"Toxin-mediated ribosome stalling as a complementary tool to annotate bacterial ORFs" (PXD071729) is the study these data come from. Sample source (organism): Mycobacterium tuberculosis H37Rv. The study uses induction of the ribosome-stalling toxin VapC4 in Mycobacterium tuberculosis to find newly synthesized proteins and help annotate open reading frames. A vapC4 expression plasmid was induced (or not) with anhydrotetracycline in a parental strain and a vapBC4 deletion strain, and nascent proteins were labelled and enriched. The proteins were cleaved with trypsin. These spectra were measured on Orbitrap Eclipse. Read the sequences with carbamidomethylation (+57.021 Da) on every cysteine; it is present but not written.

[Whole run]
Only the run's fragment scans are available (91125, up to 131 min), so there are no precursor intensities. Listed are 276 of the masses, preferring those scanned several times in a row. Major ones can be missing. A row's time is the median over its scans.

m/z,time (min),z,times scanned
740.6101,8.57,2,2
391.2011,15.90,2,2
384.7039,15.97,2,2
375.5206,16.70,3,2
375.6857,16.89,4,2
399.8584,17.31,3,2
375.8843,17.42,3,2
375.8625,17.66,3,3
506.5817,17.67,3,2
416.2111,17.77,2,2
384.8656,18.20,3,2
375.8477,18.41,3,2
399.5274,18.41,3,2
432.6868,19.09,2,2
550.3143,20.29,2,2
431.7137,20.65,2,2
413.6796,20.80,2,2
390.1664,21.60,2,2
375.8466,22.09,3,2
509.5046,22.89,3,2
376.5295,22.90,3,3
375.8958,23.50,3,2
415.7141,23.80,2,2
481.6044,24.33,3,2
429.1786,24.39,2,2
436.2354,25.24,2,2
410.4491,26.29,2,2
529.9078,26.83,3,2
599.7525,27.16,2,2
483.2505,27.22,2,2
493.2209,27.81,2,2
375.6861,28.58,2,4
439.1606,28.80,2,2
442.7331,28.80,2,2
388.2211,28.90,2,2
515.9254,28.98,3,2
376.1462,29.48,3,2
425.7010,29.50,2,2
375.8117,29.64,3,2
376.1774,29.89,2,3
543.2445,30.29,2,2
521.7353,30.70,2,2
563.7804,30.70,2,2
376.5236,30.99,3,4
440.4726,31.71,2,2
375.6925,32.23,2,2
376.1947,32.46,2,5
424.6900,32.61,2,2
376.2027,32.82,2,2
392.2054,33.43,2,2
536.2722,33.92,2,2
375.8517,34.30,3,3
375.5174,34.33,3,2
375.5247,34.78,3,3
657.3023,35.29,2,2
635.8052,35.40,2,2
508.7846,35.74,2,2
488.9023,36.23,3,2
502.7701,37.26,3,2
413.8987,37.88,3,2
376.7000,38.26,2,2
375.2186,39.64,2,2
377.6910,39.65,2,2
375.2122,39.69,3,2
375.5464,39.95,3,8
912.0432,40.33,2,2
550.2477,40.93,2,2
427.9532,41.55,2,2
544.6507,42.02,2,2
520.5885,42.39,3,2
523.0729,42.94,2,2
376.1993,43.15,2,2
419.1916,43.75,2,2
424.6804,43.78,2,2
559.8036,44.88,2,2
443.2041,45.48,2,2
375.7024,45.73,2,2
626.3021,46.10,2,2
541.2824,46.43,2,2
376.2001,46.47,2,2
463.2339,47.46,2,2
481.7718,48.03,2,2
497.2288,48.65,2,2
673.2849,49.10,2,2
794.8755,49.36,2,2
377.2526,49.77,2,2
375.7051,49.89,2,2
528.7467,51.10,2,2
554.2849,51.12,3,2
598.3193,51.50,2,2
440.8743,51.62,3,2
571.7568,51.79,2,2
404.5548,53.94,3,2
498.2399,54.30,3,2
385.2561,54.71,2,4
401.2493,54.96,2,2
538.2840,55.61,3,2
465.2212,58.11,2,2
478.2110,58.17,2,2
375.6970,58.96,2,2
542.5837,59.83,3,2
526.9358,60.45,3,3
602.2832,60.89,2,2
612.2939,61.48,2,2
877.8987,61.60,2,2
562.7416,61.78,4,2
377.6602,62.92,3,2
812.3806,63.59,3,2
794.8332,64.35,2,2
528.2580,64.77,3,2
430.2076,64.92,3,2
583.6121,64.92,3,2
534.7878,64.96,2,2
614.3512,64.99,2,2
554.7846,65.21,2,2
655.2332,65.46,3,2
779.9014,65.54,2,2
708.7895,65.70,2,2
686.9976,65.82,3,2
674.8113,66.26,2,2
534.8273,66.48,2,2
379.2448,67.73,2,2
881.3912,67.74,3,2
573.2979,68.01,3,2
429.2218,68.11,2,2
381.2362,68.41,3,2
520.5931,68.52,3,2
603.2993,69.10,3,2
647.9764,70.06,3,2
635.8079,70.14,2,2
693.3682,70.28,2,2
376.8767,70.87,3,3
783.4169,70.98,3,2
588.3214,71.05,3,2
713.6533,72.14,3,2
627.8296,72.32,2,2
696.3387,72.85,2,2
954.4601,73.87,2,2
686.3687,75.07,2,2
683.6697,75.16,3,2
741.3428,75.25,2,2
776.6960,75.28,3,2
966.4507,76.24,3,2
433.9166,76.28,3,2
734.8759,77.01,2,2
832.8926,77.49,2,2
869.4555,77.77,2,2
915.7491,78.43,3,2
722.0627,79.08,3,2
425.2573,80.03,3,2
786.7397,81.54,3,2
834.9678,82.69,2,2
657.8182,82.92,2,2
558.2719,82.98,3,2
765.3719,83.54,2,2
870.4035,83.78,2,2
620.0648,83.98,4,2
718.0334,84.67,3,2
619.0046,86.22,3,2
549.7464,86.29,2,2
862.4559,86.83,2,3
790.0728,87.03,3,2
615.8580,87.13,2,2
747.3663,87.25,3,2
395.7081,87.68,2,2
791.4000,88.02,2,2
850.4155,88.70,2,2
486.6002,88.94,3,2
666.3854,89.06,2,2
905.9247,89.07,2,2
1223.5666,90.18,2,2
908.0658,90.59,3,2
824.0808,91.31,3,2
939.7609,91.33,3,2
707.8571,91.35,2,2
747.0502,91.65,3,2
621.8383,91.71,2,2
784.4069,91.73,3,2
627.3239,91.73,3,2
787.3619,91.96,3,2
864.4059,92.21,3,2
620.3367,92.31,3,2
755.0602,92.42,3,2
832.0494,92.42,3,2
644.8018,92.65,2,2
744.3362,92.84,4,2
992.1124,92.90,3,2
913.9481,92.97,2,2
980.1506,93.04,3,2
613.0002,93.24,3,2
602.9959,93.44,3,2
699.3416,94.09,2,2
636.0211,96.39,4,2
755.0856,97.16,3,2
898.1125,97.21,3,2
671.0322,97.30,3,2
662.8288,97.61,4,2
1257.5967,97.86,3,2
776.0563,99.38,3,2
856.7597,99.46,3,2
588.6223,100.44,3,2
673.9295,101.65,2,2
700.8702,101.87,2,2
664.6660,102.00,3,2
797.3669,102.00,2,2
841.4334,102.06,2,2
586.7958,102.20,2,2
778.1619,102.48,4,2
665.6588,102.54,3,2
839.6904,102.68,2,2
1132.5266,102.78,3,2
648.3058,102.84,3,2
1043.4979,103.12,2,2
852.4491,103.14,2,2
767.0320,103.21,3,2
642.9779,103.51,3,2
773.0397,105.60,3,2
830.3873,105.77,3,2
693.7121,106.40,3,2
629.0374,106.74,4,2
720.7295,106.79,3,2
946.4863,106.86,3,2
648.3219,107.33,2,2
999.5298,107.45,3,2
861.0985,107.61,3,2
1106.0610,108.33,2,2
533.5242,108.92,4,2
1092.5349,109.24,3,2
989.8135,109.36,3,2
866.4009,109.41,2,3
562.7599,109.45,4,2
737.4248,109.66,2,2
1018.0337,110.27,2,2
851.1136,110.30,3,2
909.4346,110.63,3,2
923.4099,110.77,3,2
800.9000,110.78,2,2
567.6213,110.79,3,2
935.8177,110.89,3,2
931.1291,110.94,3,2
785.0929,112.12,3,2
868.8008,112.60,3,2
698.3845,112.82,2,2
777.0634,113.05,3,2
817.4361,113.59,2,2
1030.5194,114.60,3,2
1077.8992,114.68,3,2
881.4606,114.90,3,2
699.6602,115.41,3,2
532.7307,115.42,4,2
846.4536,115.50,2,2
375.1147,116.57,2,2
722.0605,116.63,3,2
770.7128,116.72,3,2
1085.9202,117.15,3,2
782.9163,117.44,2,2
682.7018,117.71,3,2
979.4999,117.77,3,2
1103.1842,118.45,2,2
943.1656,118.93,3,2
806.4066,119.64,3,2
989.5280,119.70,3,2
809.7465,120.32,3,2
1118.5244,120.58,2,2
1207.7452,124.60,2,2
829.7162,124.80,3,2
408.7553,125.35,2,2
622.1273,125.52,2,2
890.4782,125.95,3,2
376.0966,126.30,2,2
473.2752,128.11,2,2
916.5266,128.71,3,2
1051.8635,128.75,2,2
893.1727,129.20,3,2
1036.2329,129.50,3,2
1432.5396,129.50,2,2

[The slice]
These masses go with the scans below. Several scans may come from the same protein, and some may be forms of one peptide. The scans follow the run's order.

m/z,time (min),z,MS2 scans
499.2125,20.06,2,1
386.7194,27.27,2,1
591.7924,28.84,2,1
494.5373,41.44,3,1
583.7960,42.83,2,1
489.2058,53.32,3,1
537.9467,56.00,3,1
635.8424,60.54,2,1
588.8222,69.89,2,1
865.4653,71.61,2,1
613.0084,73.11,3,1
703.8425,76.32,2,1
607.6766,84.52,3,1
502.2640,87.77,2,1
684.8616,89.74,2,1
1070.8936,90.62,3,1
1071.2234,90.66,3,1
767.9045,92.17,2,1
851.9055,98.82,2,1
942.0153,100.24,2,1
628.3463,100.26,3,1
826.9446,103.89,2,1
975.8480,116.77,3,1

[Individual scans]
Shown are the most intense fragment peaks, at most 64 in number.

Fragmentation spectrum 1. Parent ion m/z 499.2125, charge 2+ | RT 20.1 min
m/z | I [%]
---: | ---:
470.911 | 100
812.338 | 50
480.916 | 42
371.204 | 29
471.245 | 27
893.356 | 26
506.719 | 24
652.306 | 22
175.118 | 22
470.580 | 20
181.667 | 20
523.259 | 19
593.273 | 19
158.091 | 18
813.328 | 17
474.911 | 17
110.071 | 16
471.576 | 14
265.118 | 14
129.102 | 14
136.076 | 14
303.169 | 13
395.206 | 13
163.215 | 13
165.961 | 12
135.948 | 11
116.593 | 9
Labelled peaks: 812.34 [y6], 652.31 [y5], 175.12 [y1], 523.26 [y4], 158.09 [a2], 136.08 [immonium Y], 395.21 [y3]
Candidates, best first:
1) NACEQGYR (95%)
Source protein: Mycoketide-CoA synthase (pks12, I6XD69)

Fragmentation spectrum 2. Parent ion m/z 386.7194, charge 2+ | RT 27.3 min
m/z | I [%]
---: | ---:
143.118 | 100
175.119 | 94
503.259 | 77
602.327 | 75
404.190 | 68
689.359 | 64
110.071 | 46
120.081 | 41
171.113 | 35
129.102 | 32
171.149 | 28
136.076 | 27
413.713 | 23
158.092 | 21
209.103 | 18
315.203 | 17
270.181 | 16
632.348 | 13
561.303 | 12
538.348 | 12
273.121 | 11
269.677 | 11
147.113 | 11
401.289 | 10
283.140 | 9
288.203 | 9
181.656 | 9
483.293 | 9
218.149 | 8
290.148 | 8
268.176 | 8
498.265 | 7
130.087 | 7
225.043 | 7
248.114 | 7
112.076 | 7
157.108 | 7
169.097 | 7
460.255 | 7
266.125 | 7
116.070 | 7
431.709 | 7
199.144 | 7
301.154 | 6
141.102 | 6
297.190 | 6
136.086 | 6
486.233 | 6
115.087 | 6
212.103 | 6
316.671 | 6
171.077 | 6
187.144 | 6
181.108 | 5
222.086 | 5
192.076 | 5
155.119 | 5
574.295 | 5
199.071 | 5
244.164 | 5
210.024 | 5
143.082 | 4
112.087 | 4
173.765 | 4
Labelled peaks: 143.12 [a2], 175.12 [y1], 503.26 [y5], 602.33 [y6], 404.19 [y4], 171.11 [b2], 171.15 [int VV-CO], 158.09 [y1-NH3], 270.18 [b3], 273.12 [y2-NH3], 483.29 [b6], 290.15 [y2], 157.11 [y1-H2O], 199.14 [int VV], 486.23 [y5-NH3], 112.09 [immonium R-NH3]
Candidates, best first:
1) AVVVGGDR (99%)
Source protein: Mycoketide-CoA synthase (pks12, I6XD69)

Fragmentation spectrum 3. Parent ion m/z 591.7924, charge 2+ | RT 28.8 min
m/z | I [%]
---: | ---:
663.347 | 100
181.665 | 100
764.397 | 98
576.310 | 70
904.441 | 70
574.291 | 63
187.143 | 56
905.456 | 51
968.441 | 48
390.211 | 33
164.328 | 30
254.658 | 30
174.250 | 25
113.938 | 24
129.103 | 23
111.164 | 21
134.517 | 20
Labelled peaks: 663.35 [y7], 764.40 [y8], 576.31 [y6], 187.14 [a2], 968.44 [y10], 390.21 [y4]
Candidates, best first:
1) LTGM(ox)TSSVASGR (90%)
Source protein: Mycoketide-CoA synthase (pks12, I6XD69)

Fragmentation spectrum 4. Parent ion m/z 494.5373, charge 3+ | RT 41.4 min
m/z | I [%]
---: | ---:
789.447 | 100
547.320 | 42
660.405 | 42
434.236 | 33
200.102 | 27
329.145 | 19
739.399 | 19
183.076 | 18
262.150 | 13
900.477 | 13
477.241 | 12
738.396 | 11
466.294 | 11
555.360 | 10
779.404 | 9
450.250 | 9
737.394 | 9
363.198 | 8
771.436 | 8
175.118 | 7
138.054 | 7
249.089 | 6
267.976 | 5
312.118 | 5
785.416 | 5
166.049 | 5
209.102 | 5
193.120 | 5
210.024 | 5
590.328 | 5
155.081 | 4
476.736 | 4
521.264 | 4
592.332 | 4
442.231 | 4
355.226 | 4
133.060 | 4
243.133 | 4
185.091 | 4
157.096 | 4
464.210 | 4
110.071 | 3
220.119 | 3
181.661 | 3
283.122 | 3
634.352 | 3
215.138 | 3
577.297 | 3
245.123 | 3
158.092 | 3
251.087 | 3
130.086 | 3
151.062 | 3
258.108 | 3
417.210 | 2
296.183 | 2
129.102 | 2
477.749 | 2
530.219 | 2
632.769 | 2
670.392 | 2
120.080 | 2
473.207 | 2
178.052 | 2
Labelled peaks: 262.15 [y2], 175.12 [y1], 155.08 [b2-CH4SO], 464.21 [y4], 110.07 [immonium H], 577.30 [y5], 245.12 [y2-NH3], 158.09 [y1-NH3], 530.22 [y9^2], 120.08 [immonium F]
Candidates, best first:
1) AM(ox)GFDDDHISDSR (90%)
Source protein: Mycoketide-CoA synthase (pks12, I6XD69)
Probable second peptide in the scan: AQELIATSR [z=2] - 200.10 [b2], 329.15 [b3], 363.20 [y3], 434.24 [y4], 442.23 [b4], 547.32 [y5], 660.41 [y6], 789.45 [y7]

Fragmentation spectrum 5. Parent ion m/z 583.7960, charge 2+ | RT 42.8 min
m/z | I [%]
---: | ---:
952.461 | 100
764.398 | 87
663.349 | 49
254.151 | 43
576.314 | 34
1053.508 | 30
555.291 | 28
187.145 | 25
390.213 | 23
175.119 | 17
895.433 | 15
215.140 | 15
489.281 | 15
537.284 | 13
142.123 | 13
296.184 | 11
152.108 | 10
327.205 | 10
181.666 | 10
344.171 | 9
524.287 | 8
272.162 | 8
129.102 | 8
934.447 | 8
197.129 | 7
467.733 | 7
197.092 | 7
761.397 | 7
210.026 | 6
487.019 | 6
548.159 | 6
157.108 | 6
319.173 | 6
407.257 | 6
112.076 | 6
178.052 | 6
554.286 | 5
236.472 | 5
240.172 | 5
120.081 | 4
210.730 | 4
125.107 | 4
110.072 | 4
Relative to scan 3, the neutral mass is about 15.99 Da lighter. Shared peaks include that scan's y4, y6, y7 and y8. Moved by the same mass: scan 3's y10 to 952.46.
Labelled peaks: 952.46 [y10], 764.40 [y8], 663.35 [y7], 254.15 [b3-H2O], 576.31 [y6], 1053.51 [y11], 187.15 [a2], 390.21 [y4], 175.12 [y1], 895.43 [y9], 215.14 [b2], 489.28 [y5], 272.16 [b3], 934.45 [y10-H2O], 197.13 [b2-H2O], 467.73 [y10-H2O^2], 157.11 [y1-H2O], 319.17 [y3]
Candidates, best first:
1) LTGMTSSVASGR (99%)
Source protein: Mycoketide-CoA synthase (pks12, I6XD69)

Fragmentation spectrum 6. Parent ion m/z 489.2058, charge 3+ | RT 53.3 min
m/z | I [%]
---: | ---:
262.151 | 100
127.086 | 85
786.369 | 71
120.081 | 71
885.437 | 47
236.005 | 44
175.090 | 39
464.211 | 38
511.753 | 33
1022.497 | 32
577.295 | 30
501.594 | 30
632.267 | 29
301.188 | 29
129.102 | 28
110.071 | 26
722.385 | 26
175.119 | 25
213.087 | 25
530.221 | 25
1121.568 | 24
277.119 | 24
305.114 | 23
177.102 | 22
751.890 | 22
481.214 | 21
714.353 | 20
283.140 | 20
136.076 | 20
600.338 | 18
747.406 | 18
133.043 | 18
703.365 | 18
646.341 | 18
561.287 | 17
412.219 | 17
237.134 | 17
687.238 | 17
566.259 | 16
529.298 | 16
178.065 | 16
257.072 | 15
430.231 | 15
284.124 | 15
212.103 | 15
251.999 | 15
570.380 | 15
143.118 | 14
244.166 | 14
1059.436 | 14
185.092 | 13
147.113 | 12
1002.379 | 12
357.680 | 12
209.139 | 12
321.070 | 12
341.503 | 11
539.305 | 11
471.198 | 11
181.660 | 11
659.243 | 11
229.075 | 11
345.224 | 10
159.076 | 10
Against scan 4, this peptide measures about 15.99 Da lighter. Shared peaks include scan 4's y1, y2, y4, y5 and y9^2.
Labelled peaks: 262.15 [y2], 120.08 [immonium F], 175.09 [a2], 464.21 [y4], 577.30 [y5], 632.27 [y11^2], 110.07 [immonium H], 175.12 [y1], 530.22 [y9^2], 714.35 [y6], 1059.44 [y9], 357.68 [y6^2]
Candidates, best first:
1) AMGFDDDHISDSR (99%)
Source protein: Mycoketide-CoA synthase (pks12, I6XD69)
Probable second peptide in the scan: VAPDAPNAVVHVSCGHVAR [z=4] - 345.22 [y3], 539.31 [y5], 786.37 [y7], 885.44 [y8], 1022.50 [y9], 1121.57 [y10]

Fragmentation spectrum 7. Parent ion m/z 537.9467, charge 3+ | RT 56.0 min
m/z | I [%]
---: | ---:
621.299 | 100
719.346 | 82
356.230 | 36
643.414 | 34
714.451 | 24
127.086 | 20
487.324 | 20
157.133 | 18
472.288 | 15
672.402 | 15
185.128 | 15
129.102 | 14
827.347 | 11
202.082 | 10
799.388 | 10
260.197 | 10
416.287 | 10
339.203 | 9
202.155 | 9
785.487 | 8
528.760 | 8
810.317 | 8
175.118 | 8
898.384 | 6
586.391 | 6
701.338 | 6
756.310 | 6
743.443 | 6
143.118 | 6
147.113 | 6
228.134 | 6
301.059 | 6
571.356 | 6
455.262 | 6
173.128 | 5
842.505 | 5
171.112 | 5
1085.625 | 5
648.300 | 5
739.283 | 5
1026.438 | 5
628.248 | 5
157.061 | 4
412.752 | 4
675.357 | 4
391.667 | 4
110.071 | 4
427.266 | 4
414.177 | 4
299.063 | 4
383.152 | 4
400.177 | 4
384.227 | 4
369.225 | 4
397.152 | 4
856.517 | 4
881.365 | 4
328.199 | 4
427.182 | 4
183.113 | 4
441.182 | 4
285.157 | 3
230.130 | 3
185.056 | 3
Labelled peaks: 643.41 [y7], 714.45 [y8], 487.32 [y5], 129.10 [y1-H2O], 827.35 [b8], 202.08 [b2], 260.20 [y2], 416.29 [y4], 785.49 [y9], 810.32 [b8-NH3], 898.38 [b9], 586.39 [y6], 756.31 [b7], 147.11 [y1], 228.13 [int AGV], 1085.63 [y12], 739.28 [b7-NH3], 1026.44 [b11], 628.25 [b6], 110.07 [immonium H], 414.18 [b8^2], 856.52 [y10], 881.37 [b9-NH3], 441.18 [b9-NH3^2], 285.16 [int GVAG], 185.06 [b2-NH3]
Candidates, best first:
1) SNMGHTQAAAGVAGVIK (99%)
Source protein: Mycoketide-CoA synthase (pks12, I6XD69) (or a close relative)

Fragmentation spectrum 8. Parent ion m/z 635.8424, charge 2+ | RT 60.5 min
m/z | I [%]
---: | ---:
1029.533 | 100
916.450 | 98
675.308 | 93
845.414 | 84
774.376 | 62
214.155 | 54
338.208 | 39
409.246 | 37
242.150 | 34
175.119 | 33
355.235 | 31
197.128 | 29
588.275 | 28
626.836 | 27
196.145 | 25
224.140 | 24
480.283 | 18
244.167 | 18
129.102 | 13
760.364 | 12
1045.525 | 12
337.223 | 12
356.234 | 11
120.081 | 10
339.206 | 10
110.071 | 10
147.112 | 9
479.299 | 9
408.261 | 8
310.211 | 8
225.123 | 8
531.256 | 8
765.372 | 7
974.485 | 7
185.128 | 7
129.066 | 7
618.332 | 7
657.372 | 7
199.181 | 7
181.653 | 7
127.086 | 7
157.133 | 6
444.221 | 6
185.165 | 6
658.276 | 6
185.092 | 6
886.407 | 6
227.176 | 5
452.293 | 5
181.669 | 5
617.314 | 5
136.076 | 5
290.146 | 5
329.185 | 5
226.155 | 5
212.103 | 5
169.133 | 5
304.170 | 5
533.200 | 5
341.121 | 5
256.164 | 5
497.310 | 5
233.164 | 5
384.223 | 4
Labelled peaks: 1029.53 [y11], 916.45 [y10], 675.31 [y7], 845.41 [y9], 774.38 [y8], 214.16 [a2], 338.21 [b3-NH3], 409.25 [b4-NH3], 242.15 [b2], 175.12 [y1], 355.24 [b3], 588.28 [y6], 626.84 [p-H2O^2], 224.14 [b2-H2O], 480.28 [b5-NH3], 337.22 [b3-H2O], 479.30 [b5-H2O], 408.26 [b4-H2O], 225.12 [b2-NH3], 531.26 [y5], 185.13 [int LA], 199.18 [int LL-CO], 157.13 [int LA-CO], 444.22 [y4], 658.28 [y7-NH3], 227.18 [int LL], 290.15 [y2], 329.19 [int AAVS], 256.16 [int LAA], 497.31 [b5]
Candidates, best first:
1) QLLAAVSGSGPDR (99%)
Source protein: Mycoketide-CoA synthase (pks12, I6XD69)

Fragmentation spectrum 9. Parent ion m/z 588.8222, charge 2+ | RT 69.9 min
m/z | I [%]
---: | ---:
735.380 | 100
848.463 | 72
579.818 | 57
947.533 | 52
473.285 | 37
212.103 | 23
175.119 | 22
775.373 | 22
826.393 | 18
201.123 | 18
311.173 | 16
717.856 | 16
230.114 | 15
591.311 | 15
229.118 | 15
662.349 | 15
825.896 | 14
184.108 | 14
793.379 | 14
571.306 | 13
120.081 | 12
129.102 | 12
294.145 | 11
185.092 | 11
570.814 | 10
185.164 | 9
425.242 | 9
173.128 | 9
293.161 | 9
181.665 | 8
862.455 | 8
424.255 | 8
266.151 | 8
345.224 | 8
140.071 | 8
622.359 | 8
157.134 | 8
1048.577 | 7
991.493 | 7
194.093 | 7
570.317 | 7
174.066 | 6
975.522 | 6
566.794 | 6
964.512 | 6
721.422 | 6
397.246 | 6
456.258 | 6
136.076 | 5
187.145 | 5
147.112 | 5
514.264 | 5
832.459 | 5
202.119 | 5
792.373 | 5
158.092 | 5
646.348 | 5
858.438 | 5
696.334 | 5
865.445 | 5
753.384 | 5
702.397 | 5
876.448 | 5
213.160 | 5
Labelled peaks: 735.38 [y6], 848.46 [y7], 579.82 [p-H2O^2], 947.53 [y8], 473.29 [y4], 212.10 [b2-H2O], 175.12 [y1], 201.12 [int TV], 311.17 [b3-H2O], 230.11 [b2], 120.08 [immonium F], 185.16 [int VL-CO], 425.24 [b4-NH3], 173.13 [int TV-CO], 424.26 [b4-H2O], 345.22 [y3], 1048.58 [y9], 456.26 [y4-NH3], 202.12 [a2], 158.09 [y1-NH3], 213.16 [int VL]
Candidates, best first:
1) QTVLFDQAVR (99%)
Source protein: Mycoketide-CoA synthase (pks12, I6XD69)

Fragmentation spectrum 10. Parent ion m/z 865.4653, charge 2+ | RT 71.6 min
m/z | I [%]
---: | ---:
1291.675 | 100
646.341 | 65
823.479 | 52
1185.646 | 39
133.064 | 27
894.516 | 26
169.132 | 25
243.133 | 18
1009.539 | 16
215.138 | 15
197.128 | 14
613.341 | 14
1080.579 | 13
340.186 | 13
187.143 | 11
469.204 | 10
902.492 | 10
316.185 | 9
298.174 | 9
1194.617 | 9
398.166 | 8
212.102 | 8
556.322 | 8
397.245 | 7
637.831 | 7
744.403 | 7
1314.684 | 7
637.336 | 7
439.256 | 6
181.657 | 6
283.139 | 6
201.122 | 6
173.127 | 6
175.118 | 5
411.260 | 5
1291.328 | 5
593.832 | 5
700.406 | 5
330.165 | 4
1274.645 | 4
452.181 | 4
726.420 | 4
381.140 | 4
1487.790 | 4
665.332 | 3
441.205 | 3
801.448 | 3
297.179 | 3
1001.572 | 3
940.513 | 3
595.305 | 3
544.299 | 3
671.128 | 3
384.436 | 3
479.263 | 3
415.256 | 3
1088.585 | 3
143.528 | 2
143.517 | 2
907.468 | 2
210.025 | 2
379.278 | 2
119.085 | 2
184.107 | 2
Labelled peaks: 1291.68 [y13], 646.34 [y13^2], 823.48 [y8], 894.52 [y9], 169.13 [int PV-CO], 243.13 [b2], 1009.54 [y10], 215.14 [a2], 197.13 [int PV], 613.34 [y6], 1080.58 [y11], 340.19 [b3], 469.20 [int PNADA], 1194.62 [y12], 398.17 [int PNAD], 212.10 [int PN], 556.32 [y5], 637.83 [y13-NH3^2], 744.40 [y15^2], 637.34 [y13-H2O^2], 439.26 [b4], 283.14 [int PNA], 175.12 [y1], 411.26 [a4], 1274.65 [y13-NH3], 726.42 [y7], 1487.79 [y15], 479.26 [int PVPNA], 184.11 [int PN-CO]
Candidates, best first:
1) LEPVPNADAPLGPGQVR (99%)
Source protein: Mycoketide-CoA synthase (pks12, I6XD69)
Probable second peptide in the scan: TITVEPSVTTGPIAGSAK [z=2] - 316.19 [b3], 415.26 [b4], 544.30 [b5], 801.45 [y9], 902.49 [y10], 1185.65 [y13], 1314.68 [y14]

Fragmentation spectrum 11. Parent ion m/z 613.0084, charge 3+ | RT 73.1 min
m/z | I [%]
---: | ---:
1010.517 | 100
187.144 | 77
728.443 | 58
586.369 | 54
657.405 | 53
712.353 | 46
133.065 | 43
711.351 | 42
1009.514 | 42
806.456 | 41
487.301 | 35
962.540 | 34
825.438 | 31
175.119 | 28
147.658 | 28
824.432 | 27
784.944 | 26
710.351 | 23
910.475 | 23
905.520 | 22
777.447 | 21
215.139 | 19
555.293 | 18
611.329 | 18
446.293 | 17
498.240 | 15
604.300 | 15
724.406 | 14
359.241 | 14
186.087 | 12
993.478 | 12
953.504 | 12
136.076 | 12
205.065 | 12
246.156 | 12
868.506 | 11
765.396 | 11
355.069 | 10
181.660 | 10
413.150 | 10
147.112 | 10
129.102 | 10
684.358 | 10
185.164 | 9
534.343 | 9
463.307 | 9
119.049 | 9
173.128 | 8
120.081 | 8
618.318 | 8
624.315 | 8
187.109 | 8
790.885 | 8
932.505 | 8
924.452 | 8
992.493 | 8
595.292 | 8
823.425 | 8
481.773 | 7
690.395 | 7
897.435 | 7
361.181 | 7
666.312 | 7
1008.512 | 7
Labelled peaks: 728.44 [y7], 586.37 [y5], 657.41 [y6], 806.46 [b9], 487.30 [y4], 962.54 [b11], 175.12 [y1], 905.52 [b10], 555.29 [b12^2], 359.24 [y3], 246.16 [y2], 868.51 [y9-CH4SO], 185.16 [a2], 534.34 [b5], 463.31 [b4], 932.51 [y9], 481.77 [b11^2]
Candidates, best first:
1) VLIHAGTGGVGM(ox)AAVQLAR (99%)
Source protein: Mycoketide-CoA synthase (pks12, I6XD69) (or a close relative)

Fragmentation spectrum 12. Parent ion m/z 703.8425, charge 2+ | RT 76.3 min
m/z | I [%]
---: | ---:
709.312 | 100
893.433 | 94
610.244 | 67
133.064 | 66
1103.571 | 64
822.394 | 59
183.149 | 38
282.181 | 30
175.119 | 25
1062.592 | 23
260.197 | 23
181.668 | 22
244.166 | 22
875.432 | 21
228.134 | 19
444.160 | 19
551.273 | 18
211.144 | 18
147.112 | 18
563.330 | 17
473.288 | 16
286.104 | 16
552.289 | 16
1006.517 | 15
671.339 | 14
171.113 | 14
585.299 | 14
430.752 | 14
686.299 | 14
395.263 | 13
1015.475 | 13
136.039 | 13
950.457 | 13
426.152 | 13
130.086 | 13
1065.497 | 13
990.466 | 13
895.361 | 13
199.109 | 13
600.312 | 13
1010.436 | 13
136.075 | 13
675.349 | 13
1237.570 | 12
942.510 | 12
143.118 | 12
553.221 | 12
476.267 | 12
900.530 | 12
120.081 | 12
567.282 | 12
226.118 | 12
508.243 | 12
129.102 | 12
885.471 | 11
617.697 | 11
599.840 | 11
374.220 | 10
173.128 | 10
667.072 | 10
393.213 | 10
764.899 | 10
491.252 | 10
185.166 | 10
Labelled peaks: 709.31 [y6], 893.43 [y8], 610.24 [y5], 1103.57 [y10], 822.39 [y7], 282.18 [int PIA], 175.12 [y1], 286.10 [b3-H2O], 552.29 [y10^2], 1006.52 [y9], 395.26 [int PIAI], 553.22 [y4], 567.28 [b6-H2O]
Candidates, best first:
1) SSEPIAIVGMSCR (99%)
Source protein: Mycoketide-CoA synthase (pks12, I6XD69)

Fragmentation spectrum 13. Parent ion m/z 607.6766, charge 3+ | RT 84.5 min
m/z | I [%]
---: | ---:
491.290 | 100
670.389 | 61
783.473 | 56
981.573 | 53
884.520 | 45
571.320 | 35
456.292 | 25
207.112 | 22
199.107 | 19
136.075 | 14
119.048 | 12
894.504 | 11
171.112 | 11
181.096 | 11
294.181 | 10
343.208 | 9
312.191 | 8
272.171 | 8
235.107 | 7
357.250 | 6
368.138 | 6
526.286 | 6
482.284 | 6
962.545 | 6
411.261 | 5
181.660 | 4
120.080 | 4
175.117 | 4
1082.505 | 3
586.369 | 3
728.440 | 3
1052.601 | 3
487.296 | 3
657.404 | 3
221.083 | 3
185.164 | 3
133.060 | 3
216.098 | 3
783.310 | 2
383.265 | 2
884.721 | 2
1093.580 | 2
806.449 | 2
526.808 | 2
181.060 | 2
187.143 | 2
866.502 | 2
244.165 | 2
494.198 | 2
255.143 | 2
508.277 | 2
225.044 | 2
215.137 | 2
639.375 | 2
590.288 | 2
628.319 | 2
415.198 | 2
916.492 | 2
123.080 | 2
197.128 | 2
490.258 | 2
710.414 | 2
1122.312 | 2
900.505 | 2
Compared with scan 11, this peptide measures about 16.00 Da lighter. Recurring here: scan 11's b9, b11, y1, y4, y5, y6 and y7. Shifted by that mass: that scan's y9 to 916.49.
Labelled peaks: 962.55 [b11], 175.12 [y1], 586.37 [y5], 728.44 [y7], 487.30 [y4], 657.40 [y6], 185.16 [a2], 1093.58 [b12], 806.45 [b9], 916.49 [y9]
Candidates, best first:
1) VLIHAGTGGVGMAAVQLAR (90%)
Source protein: Mycoketide-CoA synthase (pks12, I6XD69) (or a close relative)
Probable second peptide in the scan: YAPTIVDLAPR [z=2] - 235.11 [b2], 272.17 [y2], 343.21 [y3], 456.29 [y4], 571.32 [y5], 670.39 [y6], 783.47 [y7], 884.52 [y8], 981.57 [y9], 1052.60 [y10]

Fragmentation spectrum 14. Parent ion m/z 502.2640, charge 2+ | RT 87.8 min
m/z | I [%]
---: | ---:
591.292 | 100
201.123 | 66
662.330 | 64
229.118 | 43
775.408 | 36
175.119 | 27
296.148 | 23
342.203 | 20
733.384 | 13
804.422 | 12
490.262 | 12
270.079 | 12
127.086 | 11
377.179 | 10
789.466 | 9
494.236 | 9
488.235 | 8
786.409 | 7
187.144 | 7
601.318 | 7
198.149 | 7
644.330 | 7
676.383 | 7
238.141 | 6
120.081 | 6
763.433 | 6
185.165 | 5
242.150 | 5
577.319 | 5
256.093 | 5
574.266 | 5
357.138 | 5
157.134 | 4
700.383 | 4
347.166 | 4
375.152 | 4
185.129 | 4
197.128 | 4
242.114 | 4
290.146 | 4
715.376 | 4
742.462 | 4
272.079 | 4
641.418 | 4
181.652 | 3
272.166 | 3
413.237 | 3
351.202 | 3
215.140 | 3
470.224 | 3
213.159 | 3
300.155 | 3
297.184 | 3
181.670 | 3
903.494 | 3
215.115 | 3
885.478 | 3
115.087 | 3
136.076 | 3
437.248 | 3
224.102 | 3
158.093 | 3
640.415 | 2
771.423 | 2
Labelled peaks: 591.29 [y5], 201.12 [a2], 662.33 [y6], 229.12 [b2], 775.41 [y7], 175.12 [y1], 296.15 [y5^2], 342.20 [b3], 494.24 [y4], 120.08 [immonium F], 574.27 [y5-NH3], 157.13 [int LA-CO], 347.17 [y3], 185.13 [int LA], 290.15 [y2], 413.24 [b4], 158.09 [y1-NH3]
Candidates, best first:
1) DLLAPFGDR (99%)
Source protein: Mycoketide-CoA synthase (pks12, I6XD69)
Probable second peptide in the scan: ITDSALVAAATLSDR [z=3] - 215.14 [b2], 377.18 [y3], 488.24 [b5], 490.26 [y4], 601.32 [b6], 700.38 [b7], 733.38 [y7], 771.42 [b8], 804.42 [y8], 903.49 [y9]

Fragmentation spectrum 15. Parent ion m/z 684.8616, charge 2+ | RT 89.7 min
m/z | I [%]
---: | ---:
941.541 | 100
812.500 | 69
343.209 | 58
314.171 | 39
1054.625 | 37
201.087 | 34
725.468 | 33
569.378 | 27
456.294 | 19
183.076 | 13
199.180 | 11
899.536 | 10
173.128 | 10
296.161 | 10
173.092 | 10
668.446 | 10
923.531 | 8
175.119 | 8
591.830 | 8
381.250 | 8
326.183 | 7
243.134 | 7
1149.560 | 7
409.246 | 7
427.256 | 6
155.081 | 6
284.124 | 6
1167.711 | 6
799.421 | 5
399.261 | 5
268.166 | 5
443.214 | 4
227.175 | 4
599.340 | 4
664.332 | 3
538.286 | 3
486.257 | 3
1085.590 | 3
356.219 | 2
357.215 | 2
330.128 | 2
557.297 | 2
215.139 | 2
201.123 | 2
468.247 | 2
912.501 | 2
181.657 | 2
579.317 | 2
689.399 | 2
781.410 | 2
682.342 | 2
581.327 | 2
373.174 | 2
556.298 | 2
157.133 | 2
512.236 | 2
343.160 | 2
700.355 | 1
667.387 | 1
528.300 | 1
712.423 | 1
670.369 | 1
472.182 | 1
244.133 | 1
Labelled peaks: 899.54 [y8], 591.83 [y11^2], 284.12 [b3], 689.40 [y6]
Candidates, best first:
1) GEPGEPLWLGSVK (90%)
Source protein: Mycoketide-CoA synthase (pks12, I6XD69)
Probable second peptide in the scan: EALIESGVLIPAR [z=2] - 175.12 [y1], 201.09 [b2], 314.17 [b3], 343.21 [y3], 427.26 [b4], 456.29 [y4], 556.30 [b5], 569.38 [y5], 668.45 [y6], 700.36 [b7], 725.47 [y7], 799.42 [b8], 812.50 [y8], 912.50 [b9], 941.54 [y9], 1054.63 [y10], 1167.71 [y11]

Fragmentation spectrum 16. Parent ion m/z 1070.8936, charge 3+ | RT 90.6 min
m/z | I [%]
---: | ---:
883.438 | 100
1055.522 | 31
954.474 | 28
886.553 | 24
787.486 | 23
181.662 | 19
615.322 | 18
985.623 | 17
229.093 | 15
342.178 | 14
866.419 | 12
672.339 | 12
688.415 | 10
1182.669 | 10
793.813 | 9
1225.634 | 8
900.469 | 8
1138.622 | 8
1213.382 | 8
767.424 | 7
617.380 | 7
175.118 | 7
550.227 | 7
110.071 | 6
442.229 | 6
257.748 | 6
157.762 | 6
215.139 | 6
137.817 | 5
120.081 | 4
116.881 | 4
Labelled peaks: 883.44 [y8], 1055.52 [y10], 954.47 [y9], 886.55 [b9], 787.49 [b8], 615.32 [y5], 985.62 [b10], 342.18 [int VNQ], 866.42 [y8-NH3], 672.34 [y6], 688.42 [b7], 1225.63 [y12], 617.38 [b6], 175.12 [y1], 110.07 [immonium H], 442.23 [y8^2], 215.14 [int LT]
Candidates, best first:
1) LGHPVLAVVVGSAVNQDGASNGLTAPNGPSQQR (90%)
Source protein: Mycoketide-CoA synthase (pks12, I6XD69)

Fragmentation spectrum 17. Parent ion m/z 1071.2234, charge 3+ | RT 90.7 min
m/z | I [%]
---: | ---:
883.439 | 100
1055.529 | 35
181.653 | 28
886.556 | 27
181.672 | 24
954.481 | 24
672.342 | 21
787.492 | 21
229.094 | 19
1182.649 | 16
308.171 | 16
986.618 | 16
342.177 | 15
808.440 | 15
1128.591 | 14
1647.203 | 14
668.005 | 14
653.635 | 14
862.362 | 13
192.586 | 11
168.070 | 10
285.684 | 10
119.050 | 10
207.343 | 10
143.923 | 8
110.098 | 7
Labelled peaks: 883.44 [y8], 1055.53 [y10], 886.56 [b9], 954.48 [y9], 672.34 [y6], 787.49 [b8], 308.17 [b3], 342.18 [int VNQ]
Candidates, best first:
1) LGHPVLAVVVGSAVNQDGASN(deam)GLTAPNGPSQQR (30%)
2) LGHPVLAVVVGSAVNQDGASNGLTAPNGPSQQR picked at isotope +1 (20%)
3) LGHPVLAVVVGSAVN(deam)QDGASNGLTAPNGPSQQR (5%)
4) something else (45%)
Source protein: Mycoketide-CoA synthase (pks12, I6XD69), if the peptide is right

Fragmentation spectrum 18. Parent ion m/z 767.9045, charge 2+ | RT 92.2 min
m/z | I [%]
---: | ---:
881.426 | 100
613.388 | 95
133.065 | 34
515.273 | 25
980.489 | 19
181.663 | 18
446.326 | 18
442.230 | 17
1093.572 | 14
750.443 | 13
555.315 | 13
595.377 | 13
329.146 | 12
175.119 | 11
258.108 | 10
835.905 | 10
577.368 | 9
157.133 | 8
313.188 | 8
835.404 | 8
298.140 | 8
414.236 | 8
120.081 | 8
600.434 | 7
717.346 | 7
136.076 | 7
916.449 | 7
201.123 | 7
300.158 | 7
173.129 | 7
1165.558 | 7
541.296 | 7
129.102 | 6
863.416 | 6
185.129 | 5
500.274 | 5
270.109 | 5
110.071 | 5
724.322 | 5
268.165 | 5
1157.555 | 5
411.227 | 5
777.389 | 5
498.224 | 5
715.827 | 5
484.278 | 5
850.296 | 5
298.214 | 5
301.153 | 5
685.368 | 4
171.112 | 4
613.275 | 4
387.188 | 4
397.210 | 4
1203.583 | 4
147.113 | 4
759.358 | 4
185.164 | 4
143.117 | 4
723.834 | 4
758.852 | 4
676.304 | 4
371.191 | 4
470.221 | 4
Labelled peaks: 881.43 [y8], 515.27 [y4], 980.49 [y9], 442.23 [b5], 1093.57 [y10], 555.32 [b6], 329.15 [b4], 175.12 [y1], 258.11 [b3], 414.24 [a5], 300.16 [int DAI], 863.42 [y8-H2O], 270.11 [int PGD], 298.21 [int AIL], 301.15 [a4], 613.28 [y5-NH3], 371.19 [int ADAI]
Candidates, best first:
1) AADAILVPPGDGPWR (99%)
Source protein: Mycoketide-CoA synthase (pks12, I6XD69)

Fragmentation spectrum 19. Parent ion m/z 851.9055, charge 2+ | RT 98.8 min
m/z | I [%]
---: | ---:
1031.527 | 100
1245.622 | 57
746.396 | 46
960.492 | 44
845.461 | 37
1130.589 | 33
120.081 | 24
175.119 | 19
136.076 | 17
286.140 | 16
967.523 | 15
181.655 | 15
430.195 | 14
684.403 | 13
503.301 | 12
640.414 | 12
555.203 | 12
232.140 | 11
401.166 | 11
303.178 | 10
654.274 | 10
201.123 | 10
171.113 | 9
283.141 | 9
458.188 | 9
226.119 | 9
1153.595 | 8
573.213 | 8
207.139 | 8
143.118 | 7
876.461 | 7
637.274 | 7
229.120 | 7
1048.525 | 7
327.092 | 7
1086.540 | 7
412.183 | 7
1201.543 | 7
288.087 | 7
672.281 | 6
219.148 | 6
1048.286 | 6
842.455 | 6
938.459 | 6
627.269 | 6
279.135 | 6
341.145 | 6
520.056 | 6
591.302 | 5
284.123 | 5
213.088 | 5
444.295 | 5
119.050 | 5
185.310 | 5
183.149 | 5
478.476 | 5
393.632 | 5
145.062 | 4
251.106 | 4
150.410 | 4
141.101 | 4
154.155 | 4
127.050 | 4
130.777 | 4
Labelled peaks: 1031.53 [y10], 1245.62 [y12], 746.40 [y7], 960.49 [y9], 845.46 [y8], 1130.59 [y11], 175.12 [y1], 286.14 [int DGL], 430.20 [a5], 555.20 [b6-H2O], 232.14 [y2], 401.17 [int DDGL], 303.18 [y3], 654.27 [b7-H2O], 201.12 [int SL], 171.11 [int GL], 458.19 [b5], 573.21 [b6], 143.12 [int GL-CO], 229.12 [int LD], 327.09 [b4-H2O], 672.28 [b7], 145.06 [a2]
Candidates, best first:
1) GDDGLDVADVGWSLAGR (99%)
Source protein: Mycoketide-CoA synthase (pks12, I6XD69)

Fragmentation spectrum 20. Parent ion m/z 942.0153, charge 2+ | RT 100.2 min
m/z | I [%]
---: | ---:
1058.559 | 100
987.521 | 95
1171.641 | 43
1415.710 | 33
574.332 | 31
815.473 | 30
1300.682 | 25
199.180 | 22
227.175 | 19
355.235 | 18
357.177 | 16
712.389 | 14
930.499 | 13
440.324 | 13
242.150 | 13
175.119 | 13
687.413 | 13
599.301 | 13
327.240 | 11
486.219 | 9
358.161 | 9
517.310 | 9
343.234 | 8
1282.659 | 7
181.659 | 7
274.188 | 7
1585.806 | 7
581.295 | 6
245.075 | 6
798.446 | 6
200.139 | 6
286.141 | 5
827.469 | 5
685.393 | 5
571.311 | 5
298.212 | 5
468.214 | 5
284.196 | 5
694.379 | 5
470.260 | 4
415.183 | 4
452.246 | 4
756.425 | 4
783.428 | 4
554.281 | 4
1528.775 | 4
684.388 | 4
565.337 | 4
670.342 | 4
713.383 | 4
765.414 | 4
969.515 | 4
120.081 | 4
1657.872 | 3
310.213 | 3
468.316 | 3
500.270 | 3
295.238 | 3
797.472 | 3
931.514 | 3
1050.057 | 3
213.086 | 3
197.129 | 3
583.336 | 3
Labelled peaks: 1058.56 [y11], 987.52 [y10], 1171.64 [y12], 1415.71 [y14], 574.33 [y6], 815.47 [y8], 1300.68 [y13], 199.18 [a2], 227.18 [b2], 355.24 [b4], 357.18 [int DQL], 712.39 [b7], 930.50 [y9], 440.32 [a5], 242.15 [int QL], 175.12 [y1], 687.41 [y7], 327.24 [a4], 358.16 [int LDE], 517.31 [y5], 274.19 [y2], 1585.81 [y16], 245.08 [int DE], 798.45 [y8-NH3], 286.14 [int GLD], 298.21 [b3], 694.38 [b7-H2O], 415.18 [int GLDE], 684.39 [a7], 565.34 [b6-H2O], 969.52 [y10-H2O], 468.32 [b5]
Candidates, best first:
1) LLAGLDELAGDQLGGSVVR (99%)
Source protein: Mycoketide-CoA synthase (pks12, I6XD69)

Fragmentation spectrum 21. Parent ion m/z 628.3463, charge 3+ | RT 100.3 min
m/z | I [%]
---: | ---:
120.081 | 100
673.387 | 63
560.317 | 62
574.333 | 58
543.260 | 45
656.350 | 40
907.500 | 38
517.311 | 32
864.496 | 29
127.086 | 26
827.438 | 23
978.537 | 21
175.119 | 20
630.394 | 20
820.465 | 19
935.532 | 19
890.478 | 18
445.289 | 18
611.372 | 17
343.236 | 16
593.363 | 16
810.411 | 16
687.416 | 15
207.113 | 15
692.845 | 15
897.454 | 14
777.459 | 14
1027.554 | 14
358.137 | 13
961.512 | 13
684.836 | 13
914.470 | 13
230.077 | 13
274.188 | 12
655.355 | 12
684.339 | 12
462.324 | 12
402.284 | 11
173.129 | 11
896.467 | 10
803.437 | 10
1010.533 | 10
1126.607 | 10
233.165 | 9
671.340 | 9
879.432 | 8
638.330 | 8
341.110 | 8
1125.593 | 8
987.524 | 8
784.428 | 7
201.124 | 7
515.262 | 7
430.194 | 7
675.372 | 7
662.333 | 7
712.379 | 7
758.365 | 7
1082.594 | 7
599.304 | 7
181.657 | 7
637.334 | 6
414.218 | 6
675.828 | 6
Same neutral mass as scan 20, in a different charge state and at about the same time. Shared peaks include scan 20's y1, y2, y5, y6, y7 and y10.
Labelled peaks: 574.33 [y6], 517.31 [y5], 175.12 [y1], 687.42 [y7], 274.19 [y2], 987.52 [y10]
Candidates, best first:
1) LLAGLDELAGDQLGGSVVR (90%)
Source protein: Mycoketide-CoA synthase (pks12, I6XD69)

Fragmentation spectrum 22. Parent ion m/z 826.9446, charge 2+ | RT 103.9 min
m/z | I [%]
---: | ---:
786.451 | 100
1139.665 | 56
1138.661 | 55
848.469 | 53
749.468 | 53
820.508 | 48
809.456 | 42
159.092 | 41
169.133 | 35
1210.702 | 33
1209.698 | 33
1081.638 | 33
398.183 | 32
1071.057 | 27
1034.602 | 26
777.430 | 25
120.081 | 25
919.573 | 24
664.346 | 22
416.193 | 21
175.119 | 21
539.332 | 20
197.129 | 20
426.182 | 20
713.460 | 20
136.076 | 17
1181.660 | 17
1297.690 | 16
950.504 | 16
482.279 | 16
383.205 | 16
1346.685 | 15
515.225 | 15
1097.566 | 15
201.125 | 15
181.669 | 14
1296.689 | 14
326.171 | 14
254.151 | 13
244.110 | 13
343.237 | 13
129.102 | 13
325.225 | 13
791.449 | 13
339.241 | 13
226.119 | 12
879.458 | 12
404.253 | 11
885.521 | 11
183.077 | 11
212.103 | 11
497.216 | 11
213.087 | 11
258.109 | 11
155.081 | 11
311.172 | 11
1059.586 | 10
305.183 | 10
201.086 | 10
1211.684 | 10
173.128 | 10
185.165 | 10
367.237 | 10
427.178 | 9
Labelled peaks: 786.45 [y7], 1139.67 [y11+i], 1138.66 [y11], 159.09 [immonium W], 1210.70 [y12+i], 1209.70 [y12], 1081.64 [y10], 426.18 [b4-H2O], 482.28 [int VVPW], 383.21 [int VPW], 515.23 [b5], 201.13 [y2-NH3], 254.15 [int GPV], 129.10 [y1-H2O], 226.12 [int AGP], 404.25 [y4], 885.52 [y8], 183.08 [b2-H2O], 497.22 [b5-H2O], 258.11 [b3], 305.18 [y3], 201.09 [b2]
Candidates, best first:
1) EAGWAGPVVPWVVSAK (99%)
Source protein: Mycoketide-CoA synthase (pks12, I6XD69)

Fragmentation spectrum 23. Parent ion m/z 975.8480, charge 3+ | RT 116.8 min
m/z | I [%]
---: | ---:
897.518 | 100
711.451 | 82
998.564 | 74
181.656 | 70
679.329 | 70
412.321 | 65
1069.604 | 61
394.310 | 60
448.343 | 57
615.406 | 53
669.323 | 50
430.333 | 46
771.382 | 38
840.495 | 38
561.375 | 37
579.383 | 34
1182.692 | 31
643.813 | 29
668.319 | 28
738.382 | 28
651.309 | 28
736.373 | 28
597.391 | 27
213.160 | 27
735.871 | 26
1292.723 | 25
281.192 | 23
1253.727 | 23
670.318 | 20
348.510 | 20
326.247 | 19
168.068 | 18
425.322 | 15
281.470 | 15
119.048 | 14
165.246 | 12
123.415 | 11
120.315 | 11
Labelled peaks: 897.52 [y8], 711.45 [y6], 998.56 [y9], 1069.60 [y10], 840.50 [y7], 1182.69 [y11], 213.16 [b2], 1253.73 [y12], 326.25 [b3]
Candidates, best first:
1) IVLVDSDAATDDAAIAMALATGEPQVVLR (90%)
Source protein: Mycoketide-CoA synthase (pks12, I6XD69)

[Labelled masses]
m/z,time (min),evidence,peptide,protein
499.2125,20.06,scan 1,NACEQGYR,pks12
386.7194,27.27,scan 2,AVVVGGDR,pks12
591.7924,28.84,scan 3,LTGM(ox)TSSVASGR,pks12
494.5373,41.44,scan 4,AM(ox)GFDDDHISDSR,pks12
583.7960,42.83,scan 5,LTGMTSSVASGR,pks12
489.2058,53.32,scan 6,AMGFDDDHISDSR,pks12
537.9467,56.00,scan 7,SNMGHTQAAAGVAGVIK,pks12 (or a close relative)
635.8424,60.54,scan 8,QLLAAVSGSGPDR,pks12
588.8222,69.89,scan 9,QTVLFDQAVR,pks12
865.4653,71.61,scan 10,LEPVPNADAPLGPGQVR,pks12
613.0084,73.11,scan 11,VLIHAGTGGVGM(ox)AAVQLAR,pks12 (or a close relative)
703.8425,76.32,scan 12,SSEPIAIVGMSCR,pks12
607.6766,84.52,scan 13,VLIHAGTGGVGMAAVQLAR,pks12 (or a close relative)
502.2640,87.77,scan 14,DLLAPFGDR,pks12
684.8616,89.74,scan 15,GEPGEPLWLGSVK,pks12
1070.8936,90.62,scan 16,LGHPVLAVVVGSAVNQDGASNGLTAPNGPSQQR,pks12
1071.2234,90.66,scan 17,LGHPVLAVVVGSAVNQDGASN(deam)GLTAPNGPSQQR (only a guess),"pks12, if the peptide is right"
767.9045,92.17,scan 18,AADAILVPPGDGPWR,pks12
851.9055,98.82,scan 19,GDDGLDVADVGWSLAGR,pks12
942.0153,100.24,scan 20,LLAGLDELAGDQLGGSVVR,pks12
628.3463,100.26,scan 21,LLAGLDELAGDQLGGSVVR,pks12
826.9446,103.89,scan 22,EAGWAGPVVPWVVSAK,pks12
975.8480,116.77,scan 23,IVLVDSDAATDDAAIAMALATGEPQVVLR,pks12

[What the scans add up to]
- Scans 1, 2, 3, 4, 5, 6, 7, 8, 9, 10, 11, 12, 13, 14, 15, 16, 18, 19, 20, 21, 22 and 23: 18 peptides of Mycoketide-CoA synthase (pks12, I6XD69). These scans cover residues 33-45, 174-185, 284-316, 362-391, 465-480, 498-514, 521-528, 531-549, 700-708, 805-822, 1193-1205, 1303-1331, 1345-1359, 1373-1389, 1496-1514 and 1534-1546 of its 4151 residues. 2 of the peptides could also come from a close relative. Scan 17 may belong here too.